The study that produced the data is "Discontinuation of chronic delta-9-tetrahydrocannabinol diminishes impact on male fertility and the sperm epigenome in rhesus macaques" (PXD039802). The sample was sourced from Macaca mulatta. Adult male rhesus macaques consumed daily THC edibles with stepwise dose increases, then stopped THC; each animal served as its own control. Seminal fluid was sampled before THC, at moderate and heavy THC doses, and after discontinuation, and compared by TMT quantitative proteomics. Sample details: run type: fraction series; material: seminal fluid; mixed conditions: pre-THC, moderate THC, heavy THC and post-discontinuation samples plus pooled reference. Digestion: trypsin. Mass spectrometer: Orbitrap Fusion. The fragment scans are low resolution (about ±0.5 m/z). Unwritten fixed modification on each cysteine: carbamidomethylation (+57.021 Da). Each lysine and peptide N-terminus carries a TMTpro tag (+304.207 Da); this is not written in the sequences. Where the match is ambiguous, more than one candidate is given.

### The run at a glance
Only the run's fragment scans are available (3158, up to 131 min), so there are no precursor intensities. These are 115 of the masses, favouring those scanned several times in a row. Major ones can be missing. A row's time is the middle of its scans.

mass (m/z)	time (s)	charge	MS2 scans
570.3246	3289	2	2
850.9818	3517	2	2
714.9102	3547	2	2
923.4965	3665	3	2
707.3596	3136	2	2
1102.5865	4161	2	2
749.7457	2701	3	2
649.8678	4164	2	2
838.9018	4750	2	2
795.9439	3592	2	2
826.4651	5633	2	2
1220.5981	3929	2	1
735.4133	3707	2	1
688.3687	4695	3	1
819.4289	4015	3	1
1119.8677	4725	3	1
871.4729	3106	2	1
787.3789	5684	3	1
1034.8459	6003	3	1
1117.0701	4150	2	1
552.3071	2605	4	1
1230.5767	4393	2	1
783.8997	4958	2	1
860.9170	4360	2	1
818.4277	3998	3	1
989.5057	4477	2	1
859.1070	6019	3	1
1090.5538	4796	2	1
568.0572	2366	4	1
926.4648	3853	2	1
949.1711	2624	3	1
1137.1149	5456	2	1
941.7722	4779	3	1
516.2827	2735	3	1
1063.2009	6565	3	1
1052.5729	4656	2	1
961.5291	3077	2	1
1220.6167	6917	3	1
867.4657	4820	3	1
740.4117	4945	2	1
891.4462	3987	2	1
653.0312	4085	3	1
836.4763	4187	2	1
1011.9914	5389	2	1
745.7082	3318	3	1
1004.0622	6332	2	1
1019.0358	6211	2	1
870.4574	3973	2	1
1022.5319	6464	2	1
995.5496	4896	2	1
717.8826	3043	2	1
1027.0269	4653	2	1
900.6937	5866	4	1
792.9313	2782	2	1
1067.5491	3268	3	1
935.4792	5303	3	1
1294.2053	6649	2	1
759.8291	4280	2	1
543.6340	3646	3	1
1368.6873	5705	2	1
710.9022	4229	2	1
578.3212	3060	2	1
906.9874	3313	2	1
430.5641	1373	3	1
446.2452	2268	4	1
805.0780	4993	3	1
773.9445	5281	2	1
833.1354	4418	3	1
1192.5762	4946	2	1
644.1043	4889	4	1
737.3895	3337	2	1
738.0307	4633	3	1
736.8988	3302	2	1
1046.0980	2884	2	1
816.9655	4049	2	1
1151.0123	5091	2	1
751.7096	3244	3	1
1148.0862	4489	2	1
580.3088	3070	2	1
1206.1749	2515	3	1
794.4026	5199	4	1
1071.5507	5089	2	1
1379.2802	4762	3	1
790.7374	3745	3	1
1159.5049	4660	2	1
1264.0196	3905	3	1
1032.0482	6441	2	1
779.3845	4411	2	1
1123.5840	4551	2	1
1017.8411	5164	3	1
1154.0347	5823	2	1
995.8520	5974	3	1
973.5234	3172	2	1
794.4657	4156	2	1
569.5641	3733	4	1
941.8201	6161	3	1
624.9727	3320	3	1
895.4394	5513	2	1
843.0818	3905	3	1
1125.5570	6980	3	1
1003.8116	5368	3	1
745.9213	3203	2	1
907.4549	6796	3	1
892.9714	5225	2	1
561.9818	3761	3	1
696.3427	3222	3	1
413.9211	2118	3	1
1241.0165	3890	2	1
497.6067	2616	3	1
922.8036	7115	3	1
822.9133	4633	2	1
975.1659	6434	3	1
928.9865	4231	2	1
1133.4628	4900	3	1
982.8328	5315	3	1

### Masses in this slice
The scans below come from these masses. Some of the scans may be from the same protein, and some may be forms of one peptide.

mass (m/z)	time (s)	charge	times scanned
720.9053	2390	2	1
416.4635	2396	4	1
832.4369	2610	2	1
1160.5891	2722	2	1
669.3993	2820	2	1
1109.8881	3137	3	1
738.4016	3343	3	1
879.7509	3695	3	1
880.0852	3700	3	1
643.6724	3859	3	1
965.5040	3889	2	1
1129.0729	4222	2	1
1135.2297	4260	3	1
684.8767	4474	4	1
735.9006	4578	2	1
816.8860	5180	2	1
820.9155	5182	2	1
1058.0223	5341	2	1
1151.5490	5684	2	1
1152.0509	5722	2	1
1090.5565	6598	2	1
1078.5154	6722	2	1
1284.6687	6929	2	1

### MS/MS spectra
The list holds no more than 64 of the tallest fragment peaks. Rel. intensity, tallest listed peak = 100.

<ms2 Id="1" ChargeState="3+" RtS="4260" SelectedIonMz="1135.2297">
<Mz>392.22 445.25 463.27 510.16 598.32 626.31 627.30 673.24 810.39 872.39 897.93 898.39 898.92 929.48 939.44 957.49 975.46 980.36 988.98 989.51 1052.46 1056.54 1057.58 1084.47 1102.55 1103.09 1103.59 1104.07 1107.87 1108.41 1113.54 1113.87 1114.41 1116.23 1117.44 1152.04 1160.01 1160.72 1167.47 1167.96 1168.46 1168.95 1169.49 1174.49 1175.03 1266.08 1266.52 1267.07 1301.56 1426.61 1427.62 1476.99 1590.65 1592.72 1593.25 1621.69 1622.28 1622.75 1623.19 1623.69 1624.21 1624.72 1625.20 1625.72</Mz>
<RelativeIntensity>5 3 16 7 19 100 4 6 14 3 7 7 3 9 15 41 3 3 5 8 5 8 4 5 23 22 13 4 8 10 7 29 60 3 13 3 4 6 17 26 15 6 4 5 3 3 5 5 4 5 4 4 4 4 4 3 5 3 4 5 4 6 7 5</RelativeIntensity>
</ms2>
What it could be:
1. M[Oxidation]FTTAPDQVDKEDEDFQESNK selected as M+1 - 0.30
2. M[Oxidation]FTTAPDQVDKEDEDFQESN[Deamidated]K - 0.10
3. M[Oxidation]FTTAPDQ[Deamidated]VDKEDEDFQESNK - 0.05
4. M[Oxidation]FTTAPDQVDKEDEDFQ[Deamidated]ESNK - 0.05
Protein: Ceruloplasmin (CP, F7GFB4), if the peptide is right
Fragment assignments for the leading candidate: 1056.54 [y6+], 988.98 [y11++], 1160.01 [y14++], 1266.08 [y16++], 1301.56 [y17++], 872.39 [b5+], 1084.47 [b7+], 1426.61 [b10+], 1057.58 [y6+ M+1], 1427.62 [b10+ M+1]

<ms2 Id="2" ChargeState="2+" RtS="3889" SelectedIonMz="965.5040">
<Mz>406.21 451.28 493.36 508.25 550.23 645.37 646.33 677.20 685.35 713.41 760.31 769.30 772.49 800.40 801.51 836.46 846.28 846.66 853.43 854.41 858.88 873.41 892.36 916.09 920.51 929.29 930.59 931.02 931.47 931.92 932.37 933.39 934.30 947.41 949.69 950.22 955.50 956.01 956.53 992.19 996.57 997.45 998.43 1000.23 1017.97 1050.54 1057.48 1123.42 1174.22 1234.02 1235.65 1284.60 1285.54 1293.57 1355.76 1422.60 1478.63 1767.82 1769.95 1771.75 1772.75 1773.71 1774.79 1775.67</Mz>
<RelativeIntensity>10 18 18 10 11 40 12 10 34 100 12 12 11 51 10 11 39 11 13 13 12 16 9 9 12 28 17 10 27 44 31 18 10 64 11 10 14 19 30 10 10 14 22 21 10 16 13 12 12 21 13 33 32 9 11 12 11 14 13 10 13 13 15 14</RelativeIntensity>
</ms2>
What it could be:
1. SEDCFILDHGK selected as M+1 - 0.90
Protein: Gelsolin (GSN, F7HP21)
Fragment assignments: 451.28 [y1+], 508.25 [y2+], 645.37 [y3+], 760.31 [y4+], 873.41 [y5+], 1293.57 [y8+], 769.30 [y10++], 1284.60 [b8+], 1478.63 [b10+], 493.36 [a2+], 956.01 [p-H2O++], 646.33 [y3+ M+1], 1285.54 [b8+ M+1]

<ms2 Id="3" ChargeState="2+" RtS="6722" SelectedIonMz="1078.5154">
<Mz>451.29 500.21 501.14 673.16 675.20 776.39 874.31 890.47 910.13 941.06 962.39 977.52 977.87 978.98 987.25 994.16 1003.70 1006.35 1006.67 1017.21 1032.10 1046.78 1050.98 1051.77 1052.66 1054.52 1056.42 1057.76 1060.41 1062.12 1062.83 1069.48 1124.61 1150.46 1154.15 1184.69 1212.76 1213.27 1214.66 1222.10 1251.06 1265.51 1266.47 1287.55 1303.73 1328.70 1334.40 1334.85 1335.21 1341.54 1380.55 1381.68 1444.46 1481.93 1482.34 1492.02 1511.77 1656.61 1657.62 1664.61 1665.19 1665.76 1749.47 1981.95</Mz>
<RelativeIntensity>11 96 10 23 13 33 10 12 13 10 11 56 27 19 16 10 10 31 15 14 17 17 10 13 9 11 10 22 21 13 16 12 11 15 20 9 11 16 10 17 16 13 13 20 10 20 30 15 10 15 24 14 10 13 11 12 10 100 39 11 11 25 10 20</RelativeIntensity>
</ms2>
What it could be:
1. LGWDDDYWSVDPLDR - 0.85
Protein: Gelsolin (GSN, F7HP21)
Fragment assignments: 500.21 [y4+], 987.25 [y8+], 1150.46 [y9+], 1265.51 [y10+], 1380.55 [y11+], 776.39 [b4+], 1006.35 [b6+], 1656.61 [b11+], 1981.95 [b14+], 1664.61 [y13-NH3+], 1069.48 [p-H2O++], 501.14 [y4+ M+1], 1266.47 [y10+ M+1], 1381.68 [y11+ M+1], 1657.62 [b11+ M+1]

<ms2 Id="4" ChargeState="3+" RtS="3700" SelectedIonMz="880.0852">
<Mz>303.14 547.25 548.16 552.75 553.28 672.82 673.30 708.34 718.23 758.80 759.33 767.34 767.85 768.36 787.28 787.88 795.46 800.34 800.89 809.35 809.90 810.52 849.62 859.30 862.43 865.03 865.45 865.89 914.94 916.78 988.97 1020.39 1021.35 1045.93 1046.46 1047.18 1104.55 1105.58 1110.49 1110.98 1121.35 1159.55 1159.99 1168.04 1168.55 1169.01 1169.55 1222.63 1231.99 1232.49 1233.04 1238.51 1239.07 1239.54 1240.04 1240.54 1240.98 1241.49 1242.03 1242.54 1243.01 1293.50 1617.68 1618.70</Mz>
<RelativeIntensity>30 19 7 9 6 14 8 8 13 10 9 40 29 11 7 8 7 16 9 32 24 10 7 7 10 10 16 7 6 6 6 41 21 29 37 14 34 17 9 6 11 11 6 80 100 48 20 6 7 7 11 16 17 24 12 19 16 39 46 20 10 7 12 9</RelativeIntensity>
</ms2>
What it could be:
1. GRPGPQTWCATTPNFDEDQR selected as M+1 - 0.80
2. GRPGPQ[Deamidated]TWCATTPNFDEDQR - 0.15
A deamidated peptide is hard to tell from a heavier isotope of the unmodified one.
Protein: Coagulation factor XII (F12, F7FY72)
Fragment assignments for the leading candidate: 303.14 [y2+], 547.25 [y4+], 809.35 [y6+], 1020.39 [y8+], 1121.35 [y9+], 1222.63 [y10+], 1293.50 [y11+], 672.82 [b9++], 708.34 [b10++], 758.80 [b11++], 1617.68 [b12+], 809.90 [b12++], 914.94 [b14++], 988.97 [b15++], 1046.46 [b16++], 1110.49 [b17++], 1168.04 [b18++], 1232.49 [b19++], 718.23 [y12-H2O++], 800.34 [b12-H2O++], 548.16 [y4+ M+1], 1021.35 [y8+ M+1], 1618.70 [b12+ M+1]

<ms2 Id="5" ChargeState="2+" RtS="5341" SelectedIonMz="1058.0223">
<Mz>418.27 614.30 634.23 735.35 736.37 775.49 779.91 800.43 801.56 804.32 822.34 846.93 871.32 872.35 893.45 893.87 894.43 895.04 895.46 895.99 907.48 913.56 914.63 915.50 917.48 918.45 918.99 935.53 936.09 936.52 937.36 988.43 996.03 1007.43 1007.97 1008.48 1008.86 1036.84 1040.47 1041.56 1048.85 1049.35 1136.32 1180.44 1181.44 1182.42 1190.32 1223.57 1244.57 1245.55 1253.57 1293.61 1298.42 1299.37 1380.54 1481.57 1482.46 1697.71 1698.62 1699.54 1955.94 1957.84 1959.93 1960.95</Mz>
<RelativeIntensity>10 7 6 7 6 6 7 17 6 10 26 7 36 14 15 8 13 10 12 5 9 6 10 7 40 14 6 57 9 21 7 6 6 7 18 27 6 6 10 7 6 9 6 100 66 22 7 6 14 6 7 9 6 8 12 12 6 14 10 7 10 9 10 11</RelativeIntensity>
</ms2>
What it could be:
1. ISETSLPPDMYECLR - 0.90
Protein: Lumican (LUM, F6PRP0)
Fragment assignments: 871.32 [y6+], 1180.44 [y9+], 1293.61 [y10+], 1380.54 [y11+], 1481.57 [y12+], 1697.71 [y14+], 418.27 [b1+], 634.23 [b3+], 735.35 [b4+], 822.34 [b5+], 935.53 [b6+], 1244.57 [b9+], 804.32 [b5-H2O+], 917.48 [b6-H2O+], 907.48 [a6+], 1048.85 [p-H2O++], 872.35 [y6+ M+1], 918.45 [b6-H2O+ M+1], 1181.44 [y9+ M+1], 1245.55 [b9+ M+1], 1482.46 [y12+ M+1], 1698.62 [y14+ M+1]

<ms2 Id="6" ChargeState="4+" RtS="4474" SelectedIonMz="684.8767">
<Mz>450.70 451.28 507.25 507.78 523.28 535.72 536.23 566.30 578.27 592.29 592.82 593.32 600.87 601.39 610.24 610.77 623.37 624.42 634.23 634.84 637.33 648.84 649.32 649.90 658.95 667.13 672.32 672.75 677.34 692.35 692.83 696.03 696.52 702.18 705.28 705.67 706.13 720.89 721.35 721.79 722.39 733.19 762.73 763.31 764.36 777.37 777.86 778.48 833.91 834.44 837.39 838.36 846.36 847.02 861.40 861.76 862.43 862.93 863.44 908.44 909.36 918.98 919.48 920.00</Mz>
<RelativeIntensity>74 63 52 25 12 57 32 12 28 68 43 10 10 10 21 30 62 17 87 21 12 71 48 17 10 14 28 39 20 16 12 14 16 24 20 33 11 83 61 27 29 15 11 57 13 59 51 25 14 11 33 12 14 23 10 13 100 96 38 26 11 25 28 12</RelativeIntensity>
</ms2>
What it could be:
1. AEEEHLGILGPQLHADVGDK - 0.99
Protein: Ceruloplasmin (CP, F7GFB4)
Fragment assignments: 451.28 [y1+], 566.30 [y2+], 623.37 [y3+], 722.39 [y4+], 837.39 [y5+], 908.44 [y6+], 692.35 [y10++], 720.89 [y11++], 777.37 [y12++], 833.91 [y13++], 862.43 [y14++], 918.98 [y15++], 763.31 [b4+], 450.70 [b5++], 507.25 [b6++], 535.72 [b7++], 592.29 [b8++], 648.84 [b9++], 677.34 [b10++], 846.36 [b13++], 634.23 [b3+ or b15+++], 624.42 [y3+ M+1], 764.36 [b4+ M+1], 838.36 [y5+ M+1], 909.36 [y6+ M+1]

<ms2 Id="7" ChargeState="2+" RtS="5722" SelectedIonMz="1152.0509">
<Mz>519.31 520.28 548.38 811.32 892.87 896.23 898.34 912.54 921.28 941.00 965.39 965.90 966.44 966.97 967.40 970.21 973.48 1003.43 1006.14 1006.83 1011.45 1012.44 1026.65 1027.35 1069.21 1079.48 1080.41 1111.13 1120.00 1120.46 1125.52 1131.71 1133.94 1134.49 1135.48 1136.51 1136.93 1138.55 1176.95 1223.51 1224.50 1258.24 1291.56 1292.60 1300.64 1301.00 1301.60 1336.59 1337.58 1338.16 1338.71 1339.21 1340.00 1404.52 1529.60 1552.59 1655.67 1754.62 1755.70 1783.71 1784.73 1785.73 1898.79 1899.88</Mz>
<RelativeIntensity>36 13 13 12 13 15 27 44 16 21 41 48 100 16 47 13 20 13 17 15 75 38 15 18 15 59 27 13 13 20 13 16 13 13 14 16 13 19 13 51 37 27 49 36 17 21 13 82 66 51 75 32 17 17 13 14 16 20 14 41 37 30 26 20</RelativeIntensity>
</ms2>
What it could be:
1. VDACTDLPDISYASWER selected as M+1 - 0.99
Protein: Complement component 4 binding protein alpha (C4BPA, A0A1D5Q9A4)
Fragment assignments: 811.32 [y6+], 898.34 [y7+], 1011.45 [y8+], 1223.51 [y10+], 1336.59 [y11+], 1552.59 [y13+], 1783.71 [y15+], 892.87 [y15++], 1898.79 [y16+], 519.31 [b2+], 966.44 [b6+], 1079.48 [b7+], 1291.56 [b9+], 1404.52 [b10+], 941.00 [y16-H2O++], 520.28 [b2+ M+1], 1012.44 [y8+ M+1], 1080.41 [b7+ M+1], 1224.50 [y10+ M+1], 1292.60 [b9+ M+1], 1337.58 [y11+ M+1], 1784.73 [y15+ M+1], 1899.88 [y16+ M+1]

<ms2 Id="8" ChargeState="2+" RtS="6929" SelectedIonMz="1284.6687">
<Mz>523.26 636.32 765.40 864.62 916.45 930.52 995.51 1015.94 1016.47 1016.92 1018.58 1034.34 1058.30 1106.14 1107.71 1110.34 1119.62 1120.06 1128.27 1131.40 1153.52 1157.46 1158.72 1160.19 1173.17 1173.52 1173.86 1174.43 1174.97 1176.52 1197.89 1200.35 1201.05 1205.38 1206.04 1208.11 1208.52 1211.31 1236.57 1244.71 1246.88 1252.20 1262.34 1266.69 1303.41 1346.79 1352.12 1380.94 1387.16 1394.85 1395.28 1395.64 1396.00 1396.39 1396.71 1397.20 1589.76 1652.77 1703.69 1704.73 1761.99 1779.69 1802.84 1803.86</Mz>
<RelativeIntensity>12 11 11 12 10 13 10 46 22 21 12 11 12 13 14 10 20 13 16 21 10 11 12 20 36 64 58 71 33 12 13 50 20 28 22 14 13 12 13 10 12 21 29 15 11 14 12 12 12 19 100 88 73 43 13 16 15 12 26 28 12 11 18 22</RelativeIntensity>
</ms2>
What it could be: not identified

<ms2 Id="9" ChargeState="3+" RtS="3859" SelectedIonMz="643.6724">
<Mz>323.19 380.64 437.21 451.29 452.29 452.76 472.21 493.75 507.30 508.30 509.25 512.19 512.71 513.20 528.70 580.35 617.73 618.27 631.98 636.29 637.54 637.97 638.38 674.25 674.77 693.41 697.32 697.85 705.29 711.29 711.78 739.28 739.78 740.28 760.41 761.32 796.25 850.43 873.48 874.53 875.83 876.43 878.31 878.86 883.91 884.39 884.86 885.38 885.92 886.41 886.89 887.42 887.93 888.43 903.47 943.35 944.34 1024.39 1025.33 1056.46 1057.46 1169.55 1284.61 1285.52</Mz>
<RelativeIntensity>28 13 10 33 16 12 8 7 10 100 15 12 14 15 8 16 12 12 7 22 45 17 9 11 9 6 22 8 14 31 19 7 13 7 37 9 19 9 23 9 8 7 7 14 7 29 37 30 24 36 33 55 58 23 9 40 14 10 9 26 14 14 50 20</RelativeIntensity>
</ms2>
What it could be:
1. SEDCFILDHGK - 0.99
Protein: Gelsolin (GSN, F7HP21)
Fragment assignments: 451.29 [y1+], 508.30 [y2+], 323.19 [y3++], 760.41 [y4+], 380.64 [y4++], 873.48 [y5+], 437.21 [y5++], 493.75 [y6++], 705.29 [y9++], 636.29 [b3+], 796.25 [b4+], 943.35 [b5+], 472.21 [b5++], 1056.46 [b6+], 528.70 [b6++], 1169.55 [b7+], 1284.61 [b8+], 711.29 [b9++], 739.78 [b10++], 618.27 [b3-H2O+], 637.54 [p-H2O+++], 509.25 [y2+ M+1], 761.32 [y4+ M+1], 874.53 [y5+ M+1], 944.34 [b5+ M+1], 1057.46 [b6+ M+1], 1285.52 [b8+ M+1]

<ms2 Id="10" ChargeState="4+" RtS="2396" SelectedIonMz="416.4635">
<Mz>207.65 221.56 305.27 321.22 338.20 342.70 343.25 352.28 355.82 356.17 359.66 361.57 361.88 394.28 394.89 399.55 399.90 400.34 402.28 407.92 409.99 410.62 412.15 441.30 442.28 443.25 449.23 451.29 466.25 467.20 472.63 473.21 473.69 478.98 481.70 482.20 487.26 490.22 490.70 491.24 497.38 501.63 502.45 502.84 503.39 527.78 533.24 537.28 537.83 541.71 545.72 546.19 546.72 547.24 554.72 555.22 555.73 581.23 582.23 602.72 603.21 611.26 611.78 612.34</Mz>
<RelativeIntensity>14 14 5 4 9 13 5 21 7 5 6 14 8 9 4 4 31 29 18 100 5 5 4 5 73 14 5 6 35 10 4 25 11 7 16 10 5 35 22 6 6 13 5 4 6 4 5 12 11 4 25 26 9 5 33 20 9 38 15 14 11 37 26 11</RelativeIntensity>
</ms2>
What it could be:
1. HLEFNHDQYR - 0.99
Protein: N-acetylneuraminate-9-phosphate synthase (EGK_07512, G7NEZ0)
Fragment assignments: 338.20 [y2+], 466.25 [y3+], 581.23 [y4+], 359.66 [y5++], 490.22 [y7++], 554.72 [y8++], 611.26 [y9++], 442.28 [b1+], 342.70 [b3++], 473.21 [b5++], 399.90 [b7+++], 537.28 [b2-H2O+], 407.92 [y9+++ or y6-H2O++], 443.25 [b1+ M+1], 467.20 [y3+ M+1], 582.23 [y4+ M+1]

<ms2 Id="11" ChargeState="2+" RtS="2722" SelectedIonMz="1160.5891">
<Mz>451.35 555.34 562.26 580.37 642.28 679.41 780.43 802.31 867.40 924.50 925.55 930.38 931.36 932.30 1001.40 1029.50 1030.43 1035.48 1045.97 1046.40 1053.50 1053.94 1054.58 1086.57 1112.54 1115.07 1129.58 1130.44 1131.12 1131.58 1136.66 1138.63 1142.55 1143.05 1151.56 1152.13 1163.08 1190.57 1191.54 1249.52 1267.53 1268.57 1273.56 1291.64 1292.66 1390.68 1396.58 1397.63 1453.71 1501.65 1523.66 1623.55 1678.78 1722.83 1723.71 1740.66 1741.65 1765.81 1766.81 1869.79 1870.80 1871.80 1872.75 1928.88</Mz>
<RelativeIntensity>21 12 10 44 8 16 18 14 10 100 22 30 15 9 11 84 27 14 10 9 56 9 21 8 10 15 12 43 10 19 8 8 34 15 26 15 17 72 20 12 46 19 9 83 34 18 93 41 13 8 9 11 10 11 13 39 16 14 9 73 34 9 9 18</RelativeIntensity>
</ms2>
What it could be:
1. SYSCQVTHEGSTVEK - 0.99
Protein: Ig-like domain-containing protein (F7GMK4)
Fragment assignments: 451.35 [y1+], 580.37 [y2+], 679.41 [y3+], 780.43 [y4+], 867.40 [y5+], 924.50 [y6+], 1053.50 [y7+], 1190.57 [y8+], 1291.64 [y9+], 1390.68 [y10+], 1678.78 [y12+], 1765.81 [y13+], 1928.88 [y14+], 555.34 [b2+], 642.28 [b3+], 802.31 [b4+], 930.38 [b5+], 1029.50 [b6+], 1130.44 [b7+], 1267.53 [b8+], 1396.58 [b9+], 1453.71 [b10+], 1740.66 [b13+], 1869.79 [b14+], 562.26 [y2-H2O+], 1035.48 [y7-H2O+], 1273.56 [y9-H2O+], 1501.65 [y11-NH3+], 1112.54 [b7-H2O+], 1249.52 [b8-H2O+], 1523.66 [b11-NH3+], 1722.83 [b13-H2O+], 1723.71 [b13-NH3+], 1001.40 [a6+], 1151.56 [p-H2O++], 925.55 [y6+ M+1], 931.36 [b5+ M+1], 1030.43 [b6+ M+1], 1191.54 [y8+ M+1], 1268.57 [b8+ M+1], 1292.66 [y9+ M+1], 1397.63 [b9+ M+1], 1741.65 [b13+ M+1], 1766.81 [y13+ M+1], 1870.80 [b14+ M+1]

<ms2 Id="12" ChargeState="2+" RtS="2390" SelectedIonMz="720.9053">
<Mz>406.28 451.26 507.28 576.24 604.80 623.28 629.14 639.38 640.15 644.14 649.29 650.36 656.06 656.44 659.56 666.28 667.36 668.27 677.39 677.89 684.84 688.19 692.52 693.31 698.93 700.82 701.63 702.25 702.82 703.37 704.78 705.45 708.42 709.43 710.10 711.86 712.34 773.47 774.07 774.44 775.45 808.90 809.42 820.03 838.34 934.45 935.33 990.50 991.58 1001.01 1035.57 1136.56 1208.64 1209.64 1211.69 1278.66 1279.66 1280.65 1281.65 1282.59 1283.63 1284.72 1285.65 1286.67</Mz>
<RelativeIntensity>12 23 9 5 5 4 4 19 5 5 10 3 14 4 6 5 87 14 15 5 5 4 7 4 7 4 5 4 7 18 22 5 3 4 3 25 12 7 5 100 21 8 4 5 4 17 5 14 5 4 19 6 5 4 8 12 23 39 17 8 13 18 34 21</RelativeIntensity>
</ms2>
What it could be:
1. TTCPPEK - 0.99
Protein: Mesothelin (MSLN, A0A5F7ZAB2)
Fragment assignments: 451.26 [y1+], 677.39 [y3+], 774.44 [y4+], 934.45 [y5+], 1035.57 [y6+], 406.28 [b1+], 507.28 [b2+], 667.36 [b3+], 990.50 [b6+], 649.29 [b3-H2O+], 639.38 [a3+], 711.86 [p-H2O++], 650.36 [b3-H2O+ M+1], 668.27 [b3+ M+1], 775.45 [y4+ M+1], 935.33 [y5+ M+1], 991.58 [b6+ M+1]

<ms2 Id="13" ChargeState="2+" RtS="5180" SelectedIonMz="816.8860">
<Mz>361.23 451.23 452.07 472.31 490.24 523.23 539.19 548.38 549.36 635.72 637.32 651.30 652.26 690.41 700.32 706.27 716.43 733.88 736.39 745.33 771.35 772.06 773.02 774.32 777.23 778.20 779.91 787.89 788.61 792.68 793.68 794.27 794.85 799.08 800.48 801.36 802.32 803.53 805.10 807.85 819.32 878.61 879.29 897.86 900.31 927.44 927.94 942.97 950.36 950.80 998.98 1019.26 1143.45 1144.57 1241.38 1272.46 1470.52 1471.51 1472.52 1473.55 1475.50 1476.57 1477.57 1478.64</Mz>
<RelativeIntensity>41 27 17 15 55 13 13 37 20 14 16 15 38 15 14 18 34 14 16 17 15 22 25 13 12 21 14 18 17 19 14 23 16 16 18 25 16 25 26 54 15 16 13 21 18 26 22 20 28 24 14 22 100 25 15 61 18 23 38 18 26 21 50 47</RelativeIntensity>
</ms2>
What it could be:
1. SFCDLTDEWR - 0.99
Protein: Interferon alpha/beta receptor 2 (IFNAR2, A0A5F8APC2)
Fragment assignments: 361.23 [y2+], 490.24 [y3+], 706.27 [y5+], 819.32 [y6+], 1241.38 [y9+], 539.19 [b2+], 927.44 [b5+], 1143.45 [b7+], 1272.46 [b8+], 472.31 [y3-H2O+], 801.36 [y6-H2O+], 807.85 [p-H2O++], 802.32 [y6-H2O+ M+1], 1144.57 [b7+ M+1]

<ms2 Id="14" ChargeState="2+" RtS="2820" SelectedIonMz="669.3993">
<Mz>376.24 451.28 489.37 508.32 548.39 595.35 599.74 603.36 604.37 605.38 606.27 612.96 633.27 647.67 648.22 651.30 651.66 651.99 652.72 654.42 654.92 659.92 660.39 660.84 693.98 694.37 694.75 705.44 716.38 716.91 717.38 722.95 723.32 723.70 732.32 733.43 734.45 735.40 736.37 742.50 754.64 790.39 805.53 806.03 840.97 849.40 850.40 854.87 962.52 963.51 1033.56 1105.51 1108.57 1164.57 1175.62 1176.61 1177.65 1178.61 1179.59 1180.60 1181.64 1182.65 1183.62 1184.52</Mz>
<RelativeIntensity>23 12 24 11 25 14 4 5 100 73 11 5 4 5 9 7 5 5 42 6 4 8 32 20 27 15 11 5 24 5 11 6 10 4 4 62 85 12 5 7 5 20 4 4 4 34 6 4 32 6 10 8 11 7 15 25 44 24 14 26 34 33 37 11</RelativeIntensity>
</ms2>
What it could be:
1. AIDEGPK - 0.99
Protein: Alpha-L-fucosidase (EGK_15287, G7MQ76)
Fragment assignments: 451.28 [y1+], 548.39 [y2+], 734.45 [y4+], 849.40 [y5+], 962.52 [y6+], 376.24 [b1+], 489.37 [b2+], 604.37 [b3+], 733.43 [b4+], 790.39 [b5+], 705.44 [a4+], 660.39 [p-H2O++], 735.40 [y4+ M+1], 850.40 [y5+ M+1], 963.51 [y6+ M+1]

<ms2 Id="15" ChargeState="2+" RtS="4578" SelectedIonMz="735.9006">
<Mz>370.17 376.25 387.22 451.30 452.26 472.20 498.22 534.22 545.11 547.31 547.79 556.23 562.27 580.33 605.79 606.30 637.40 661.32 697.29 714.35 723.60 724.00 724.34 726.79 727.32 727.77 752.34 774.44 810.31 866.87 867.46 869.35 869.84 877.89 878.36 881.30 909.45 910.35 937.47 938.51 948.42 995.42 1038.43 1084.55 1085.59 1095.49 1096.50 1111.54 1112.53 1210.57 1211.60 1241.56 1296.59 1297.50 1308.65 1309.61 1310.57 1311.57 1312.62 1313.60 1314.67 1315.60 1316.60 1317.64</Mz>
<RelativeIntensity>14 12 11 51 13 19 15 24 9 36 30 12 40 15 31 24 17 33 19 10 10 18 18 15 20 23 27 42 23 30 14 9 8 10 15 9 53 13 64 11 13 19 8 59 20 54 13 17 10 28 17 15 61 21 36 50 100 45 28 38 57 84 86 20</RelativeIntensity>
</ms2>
What it could be:
1. AGEVLYFPDR - 0.99
Protein: JmjC domain-containing protein 8 (JMJD8, F6VA76)
Fragment assignments: 387.22 [y3+], 534.22 [y4+], 697.29 [y5+], 810.31 [y6+], 909.45 [y7+], 1038.43 [y8+], 1095.49 [y9+], 376.25 [b1+], 562.27 [b3+], 661.32 [b4+], 774.44 [b5+], 937.47 [b6+], 1084.55 [b7+], 1296.59 [b9+], 370.17 [y3-NH3+], 726.79 [p-H2O++], 910.35 [y7+ M+1], 938.51 [b6+ M+1], 1085.59 [b7+ M+1], 1096.50 [y9+ M+1], 1297.50 [b9+ M+1]

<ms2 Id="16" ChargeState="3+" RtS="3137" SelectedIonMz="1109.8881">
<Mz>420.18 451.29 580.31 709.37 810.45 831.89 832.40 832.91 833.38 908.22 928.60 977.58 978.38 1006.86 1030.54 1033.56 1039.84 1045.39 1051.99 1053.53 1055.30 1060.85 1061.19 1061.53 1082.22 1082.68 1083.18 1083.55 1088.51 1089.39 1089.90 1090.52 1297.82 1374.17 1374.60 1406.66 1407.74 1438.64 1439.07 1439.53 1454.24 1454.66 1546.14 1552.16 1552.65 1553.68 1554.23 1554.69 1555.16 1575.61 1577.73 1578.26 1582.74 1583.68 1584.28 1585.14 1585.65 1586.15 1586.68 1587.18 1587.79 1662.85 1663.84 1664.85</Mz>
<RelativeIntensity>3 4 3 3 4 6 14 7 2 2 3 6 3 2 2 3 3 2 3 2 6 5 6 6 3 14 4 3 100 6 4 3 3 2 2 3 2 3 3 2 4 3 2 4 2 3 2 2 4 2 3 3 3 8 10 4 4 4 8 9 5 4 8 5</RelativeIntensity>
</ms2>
What it could be: unidentified

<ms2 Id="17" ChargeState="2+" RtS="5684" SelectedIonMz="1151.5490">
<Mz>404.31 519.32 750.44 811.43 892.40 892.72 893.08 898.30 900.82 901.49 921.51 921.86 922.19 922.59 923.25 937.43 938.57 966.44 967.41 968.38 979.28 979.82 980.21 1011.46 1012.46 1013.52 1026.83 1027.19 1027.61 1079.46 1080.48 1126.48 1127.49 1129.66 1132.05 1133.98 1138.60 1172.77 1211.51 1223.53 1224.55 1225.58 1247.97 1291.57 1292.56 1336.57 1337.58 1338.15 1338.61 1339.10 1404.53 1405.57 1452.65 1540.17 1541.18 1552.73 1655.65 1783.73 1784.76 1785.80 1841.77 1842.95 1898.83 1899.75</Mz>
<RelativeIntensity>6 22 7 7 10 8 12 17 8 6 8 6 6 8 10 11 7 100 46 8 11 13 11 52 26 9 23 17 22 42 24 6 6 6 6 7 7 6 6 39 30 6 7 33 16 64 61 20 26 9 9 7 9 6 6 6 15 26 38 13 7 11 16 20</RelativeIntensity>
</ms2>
What it could be:
1. VDACTDLPDISYASWER - 0.99
Protein: Complement component 4 binding protein alpha (C4BPA, A0A1D5Q9A4)
Fragment assignments: 811.43 [y6+], 898.30 [y7+], 1011.46 [y8+], 1126.48 [y9+], 1223.53 [y10+], 1336.57 [y11+], 1552.73 [y13+], 1783.73 [y15+], 892.40 [y15++], 1898.83 [y16+], 404.31 [b1+], 519.32 [b2+], 750.44 [b4+], 966.44 [b6+], 1079.46 [b7+], 1291.57 [b9+], 1404.53 [b10+], 967.41 [b6+ M+1], 1012.46 [y8+ M+1], 1080.48 [b7+ M+1], 1224.55 [y10+ M+1], 1292.56 [b9+ M+1], 1337.58 [y11+ M+1], 1405.57 [b10+ M+1], 1899.75 [y16+ M+1]

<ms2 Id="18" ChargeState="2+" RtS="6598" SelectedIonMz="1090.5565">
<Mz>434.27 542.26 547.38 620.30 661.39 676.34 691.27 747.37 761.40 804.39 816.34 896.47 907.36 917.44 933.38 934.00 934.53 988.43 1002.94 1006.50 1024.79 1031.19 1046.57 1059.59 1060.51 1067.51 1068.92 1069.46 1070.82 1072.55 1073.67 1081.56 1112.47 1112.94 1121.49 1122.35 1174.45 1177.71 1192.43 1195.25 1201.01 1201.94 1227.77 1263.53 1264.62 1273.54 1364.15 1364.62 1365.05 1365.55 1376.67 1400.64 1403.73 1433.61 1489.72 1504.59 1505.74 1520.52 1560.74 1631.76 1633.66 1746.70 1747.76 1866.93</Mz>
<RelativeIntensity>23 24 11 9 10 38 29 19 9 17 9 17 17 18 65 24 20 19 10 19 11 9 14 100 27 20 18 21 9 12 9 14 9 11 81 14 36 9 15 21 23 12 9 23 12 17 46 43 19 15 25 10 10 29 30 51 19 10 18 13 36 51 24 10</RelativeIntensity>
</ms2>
What it could be:
1. ELEACVDAALLAAQMDR - 0.99
Protein: Mesothelin (MSLN, A0A5F7ZAB2)
Fragment assignments: 620.30 [y5+], 691.27 [y6+], 804.39 [y7+], 917.44 [y8+], 1059.59 [y10+], 1174.45 [y11+], 1273.54 [y12+], 1433.61 [y13+], 1504.59 [y14+], 1633.66 [y15+], 1746.70 [y16+], 434.27 [b1+], 547.38 [b2+], 676.34 [b3+], 747.37 [b4+], 907.36 [b5+], 1006.50 [b6+], 1121.49 [b7+], 1192.43 [b8+], 1263.53 [b9+], 1376.67 [b10+], 1489.72 [b11+], 1560.74 [b12+], 1631.76 [b13+], 988.43 [y9+ or b6-H2O+], 1081.56 [p-H2O++], 1060.51 [y10+ M+1], 1122.35 [b7+ M+1], 1264.62 [b9+ M+1], 1505.74 [y14+ M+1], 1747.76 [y16+ M+1]

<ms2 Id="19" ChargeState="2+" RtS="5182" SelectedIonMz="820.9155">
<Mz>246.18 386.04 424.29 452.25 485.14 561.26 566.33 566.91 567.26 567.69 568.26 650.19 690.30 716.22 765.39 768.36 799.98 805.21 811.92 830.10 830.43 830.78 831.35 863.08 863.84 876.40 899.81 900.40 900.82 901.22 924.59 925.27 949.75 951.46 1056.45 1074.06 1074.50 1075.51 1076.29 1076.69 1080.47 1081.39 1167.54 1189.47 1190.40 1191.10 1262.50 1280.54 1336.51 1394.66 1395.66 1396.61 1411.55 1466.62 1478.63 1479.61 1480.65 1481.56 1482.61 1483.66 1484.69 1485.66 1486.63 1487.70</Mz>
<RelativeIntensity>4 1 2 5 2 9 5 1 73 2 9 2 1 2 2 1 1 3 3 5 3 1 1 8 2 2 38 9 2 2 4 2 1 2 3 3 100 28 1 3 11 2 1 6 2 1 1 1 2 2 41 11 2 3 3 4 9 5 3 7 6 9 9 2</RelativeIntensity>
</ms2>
What it could be:
1. FDPTWESLDAR - 0.99
Protein: Alpha-L-fucosidase (EGK_15287, G7MQ76)
Fragment assignments: 246.18 [y2+], 561.26 [y5+], 876.40 [y7+], 1074.50 [y9+], 1189.47 [y10+], 452.25 [b1+], 567.26 [b2+], 765.39 [b4+], 951.46 [b5+], 1080.47 [b6+], 1167.54 [b7+], 1395.66 [b9+], 1466.62 [b10+], 1056.45 [y9-H2O+], 424.29 [a1+], 811.92 [p-H2O++], 1075.51 [y9+ M+1], 1081.39 [b6+ M+1], 1190.40 [y10+ M+1], 1396.61 [b9+ M+1]

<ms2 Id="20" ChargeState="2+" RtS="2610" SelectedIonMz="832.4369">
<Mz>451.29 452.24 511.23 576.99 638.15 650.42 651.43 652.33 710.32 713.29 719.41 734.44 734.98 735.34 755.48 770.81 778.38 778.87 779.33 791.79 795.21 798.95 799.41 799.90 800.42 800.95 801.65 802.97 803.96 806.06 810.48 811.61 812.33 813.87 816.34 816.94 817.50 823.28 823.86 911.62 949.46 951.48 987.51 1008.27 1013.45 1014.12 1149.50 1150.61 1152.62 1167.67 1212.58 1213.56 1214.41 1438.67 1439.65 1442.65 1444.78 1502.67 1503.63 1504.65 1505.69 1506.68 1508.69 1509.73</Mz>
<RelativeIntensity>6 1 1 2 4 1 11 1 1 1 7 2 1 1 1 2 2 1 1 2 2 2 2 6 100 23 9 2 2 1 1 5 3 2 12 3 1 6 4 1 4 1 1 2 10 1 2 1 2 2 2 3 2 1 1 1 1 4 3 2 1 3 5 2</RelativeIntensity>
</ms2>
What it could be:
1. M[Oxidation]TCQGDSLK - 0.90
Protein: Ig-like domain-containing protein (A0A5F8A1X1)
Fragment assignments: 451.29 [y1+], 651.43 [y3+], 1212.58 [y8+], 1013.45 [b6+], 1213.56 [b8+], 652.33 [y3+ M+1], 1214.41 [b8+ M+1]

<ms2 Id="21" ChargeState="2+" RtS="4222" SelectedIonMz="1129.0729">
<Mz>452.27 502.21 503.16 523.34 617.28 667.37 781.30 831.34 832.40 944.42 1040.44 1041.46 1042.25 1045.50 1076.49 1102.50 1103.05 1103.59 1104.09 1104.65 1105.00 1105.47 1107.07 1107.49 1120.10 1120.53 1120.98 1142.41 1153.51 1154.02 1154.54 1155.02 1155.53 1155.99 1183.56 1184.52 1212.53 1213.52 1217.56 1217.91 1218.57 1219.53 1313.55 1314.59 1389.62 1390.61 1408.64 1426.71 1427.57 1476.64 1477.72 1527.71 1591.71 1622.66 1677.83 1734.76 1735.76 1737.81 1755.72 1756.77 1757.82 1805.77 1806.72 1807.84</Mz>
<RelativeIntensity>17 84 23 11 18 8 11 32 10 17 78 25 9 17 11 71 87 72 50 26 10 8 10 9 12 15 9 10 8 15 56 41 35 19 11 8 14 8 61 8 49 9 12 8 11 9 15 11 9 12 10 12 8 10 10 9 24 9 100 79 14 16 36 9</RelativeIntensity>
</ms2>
What it could be:
1. FAGSNSGN[Deamidated]TATLTIDGAQAR - 0.98
Protein: IGLV3-14*01 (IGLV3-14, A0AA48SFL1)
Fragment assignments: 502.21 [y5+], 617.28 [y6+], 831.34 [y8+], 944.42 [y9+], 1045.50 [y10+], 1217.56 [y12+], 1389.62 [y14+], 1476.64 [y15+], 1677.83 [y17+], 1734.76 [y18+], 1805.77 [y19+], 452.27 [b1+], 667.37 [b4+], 781.30 [b5+], 1040.44 [b8+], 1212.53 [b10+], 1313.55 [b11+], 1426.71 [b12+], 1527.71 [b13+], 1755.72 [b15+], 1408.64 [b12-H2O+], 1737.81 [b15-H2O+], 523.34 [b2+ or y10++], 1120.10 [p-H2O++], 503.16 [y5+ M+1], 832.40 [y8+ M+1], 1041.46 [b8+ M+1], 1213.52 [b10+ M+1], 1390.61 [y14+ M+1], 1427.57 [b12+ M+1], 1477.72 [y15+ M+1], 1756.77 [b15+ M+1]

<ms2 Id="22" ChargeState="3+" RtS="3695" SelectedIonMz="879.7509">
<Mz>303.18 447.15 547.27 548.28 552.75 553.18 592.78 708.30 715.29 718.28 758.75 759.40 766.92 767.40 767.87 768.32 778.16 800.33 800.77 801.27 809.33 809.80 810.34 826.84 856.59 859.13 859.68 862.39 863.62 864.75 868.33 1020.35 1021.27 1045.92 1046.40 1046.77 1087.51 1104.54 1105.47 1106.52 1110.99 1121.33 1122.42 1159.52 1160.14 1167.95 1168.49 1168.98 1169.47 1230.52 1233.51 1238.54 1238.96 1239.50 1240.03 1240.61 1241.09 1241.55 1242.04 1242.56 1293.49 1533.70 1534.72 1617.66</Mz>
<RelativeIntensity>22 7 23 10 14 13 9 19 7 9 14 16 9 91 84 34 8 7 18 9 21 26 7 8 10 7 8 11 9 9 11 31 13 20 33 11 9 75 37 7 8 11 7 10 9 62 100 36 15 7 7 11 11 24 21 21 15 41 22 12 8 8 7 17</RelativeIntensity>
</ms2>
What it could be:
1. GRPGPQTWCATTPNFDEDQR - 0.90
Protein: Coagulation factor XII (F12, F7FY72)
Fragment assignments: 303.18 [y2+], 547.27 [y4+], 809.33 [y6+], 1020.35 [y8+], 1121.33 [y9+], 1293.49 [y11+], 592.78 [b8++], 708.30 [b10++], 758.75 [b11++], 1617.66 [b12+], 809.80 [b12++], 1046.40 [b16++], 1110.99 [b17++], 1168.49 [b18++], 1104.54 [y9-NH3+], 718.28 [y12-H2O++], 800.33 [b12-H2O++], 1159.52 [b18-NH3++ or b18-H2O++], 548.28 [y4+ M+1], 1021.27 [y8+ M+1], 1105.47 [y9-NH3+ M+1], 1122.42 [y9+ M+1]

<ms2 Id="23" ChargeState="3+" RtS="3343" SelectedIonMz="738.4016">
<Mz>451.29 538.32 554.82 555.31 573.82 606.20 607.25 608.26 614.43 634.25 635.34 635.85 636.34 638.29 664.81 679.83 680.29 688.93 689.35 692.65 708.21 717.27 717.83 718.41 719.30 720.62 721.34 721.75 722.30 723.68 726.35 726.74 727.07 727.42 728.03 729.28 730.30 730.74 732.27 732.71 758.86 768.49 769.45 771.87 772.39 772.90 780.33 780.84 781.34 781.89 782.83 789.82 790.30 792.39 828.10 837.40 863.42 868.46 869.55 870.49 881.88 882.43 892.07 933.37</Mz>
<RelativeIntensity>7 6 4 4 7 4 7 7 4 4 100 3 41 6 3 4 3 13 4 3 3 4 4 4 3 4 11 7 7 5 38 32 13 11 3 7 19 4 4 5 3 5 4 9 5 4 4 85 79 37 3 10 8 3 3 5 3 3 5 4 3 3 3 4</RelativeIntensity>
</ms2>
What it could be:
1. ADGSAVNAGVETTTPSK - 0.90
Protein: a variant or close relative of Ig-like domain-containing protein (F7GMK4)
Fragment assignments: 451.29 [y1+], 538.32 [y2+], 837.40 [y5+], 688.93 [b12++], 730.30 [b13-H2O++], 635.34 [y3+ or b4+], 780.84 [b14-H2O++ or y13-H2O++], 789.82 [y13++ or b14++]

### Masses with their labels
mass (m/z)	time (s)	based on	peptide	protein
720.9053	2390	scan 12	TTCPPEK	MSLN
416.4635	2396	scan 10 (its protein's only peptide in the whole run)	HLEFNHDQYR	N-acetylneuraminate-9-phosphate synthase (G7NEZ0) (rests on one peptide)
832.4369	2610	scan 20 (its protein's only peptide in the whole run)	M[Oxidation]TCQGDSLK	Ig-like domain-containing protein (A0A5F8A1X1) (rests on one peptide)
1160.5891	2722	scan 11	SYSCQVTHEGSTVEK	Ig-like domain-containing protein (F7GMK4)
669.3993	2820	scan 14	AIDEGPK	Alpha-L-fucosidase (G7MQ76)
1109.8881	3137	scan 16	no label	-
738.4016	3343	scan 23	ADGSAVNAGVETTTPSK	a variant or close relative of Ig-like domain-containing protein (F7GMK4)
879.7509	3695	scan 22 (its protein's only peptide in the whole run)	GRPGPQTWCATTPNFDEDQR	F12 (rests on one peptide)
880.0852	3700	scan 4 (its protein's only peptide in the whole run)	GRPGPQTWCATTPNFDEDQR selected as M+1 (uncertain)	F12 (rests on one peptide)
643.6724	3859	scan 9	SEDCFILDHGK	GSN
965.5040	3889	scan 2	SEDCFILDHGK selected as M+1	GSN
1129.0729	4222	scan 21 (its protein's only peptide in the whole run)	FAGSNSGN[Deamidated]TATLTIDGAQAR	IGLV3-14 (rests on one peptide)
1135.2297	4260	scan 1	M[Oxidation]FTTAPDQVDKEDEDFQESNK selected as M+1 (only a guess)	Ceruloplasmin (F7GFB4), if the peptide is right
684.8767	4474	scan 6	AEEEHLGILGPQLHADVGDK	Ceruloplasmin (F7GFB4)
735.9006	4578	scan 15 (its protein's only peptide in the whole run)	AGEVLYFPDR	JMJD8 (rests on one peptide)
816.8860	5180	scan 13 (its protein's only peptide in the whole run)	SFCDLTDEWR	IFNAR2 (rests on one peptide)
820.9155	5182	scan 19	FDPTWESLDAR	Alpha-L-fucosidase (G7MQ76)
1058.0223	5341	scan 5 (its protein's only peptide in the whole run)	ISETSLPPDMYECLR	LUM (rests on one peptide)
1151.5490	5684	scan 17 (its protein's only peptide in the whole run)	VDACTDLPDISYASWER	C4BPA (rests on one peptide)
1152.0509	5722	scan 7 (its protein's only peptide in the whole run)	VDACTDLPDISYASWER selected as M+1	C4BPA (rests on one peptide)
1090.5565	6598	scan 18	ELEACVDAALLAAQMDR	MSLN
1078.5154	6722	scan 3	LGWDDDYWSVDPLDR	GSN
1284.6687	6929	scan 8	no label	-

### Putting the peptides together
- Scans 2, 3 and 9: 2 peptides of Gelsolin (GSN, F7HP21). These scans cover residues 355-365 and 788-802 of its 809 residues.
- Scans 11 and 23: 2 peptides of Ig-like domain-containing protein (F7GMK4) or of its close relatives.
- Scans 12 and 18: 2 peptides of Mesothelin (MSLN, A0A5F7ZAB2). These scans cover residues 309-315 and 331-347 of its 631 residues.
- Scans 14 and 19: 2 peptides of Alpha-L-fucosidase (EGK_15287, G7MQ76). These scans cover residues 32-42 and 150-156 of its 465 residues.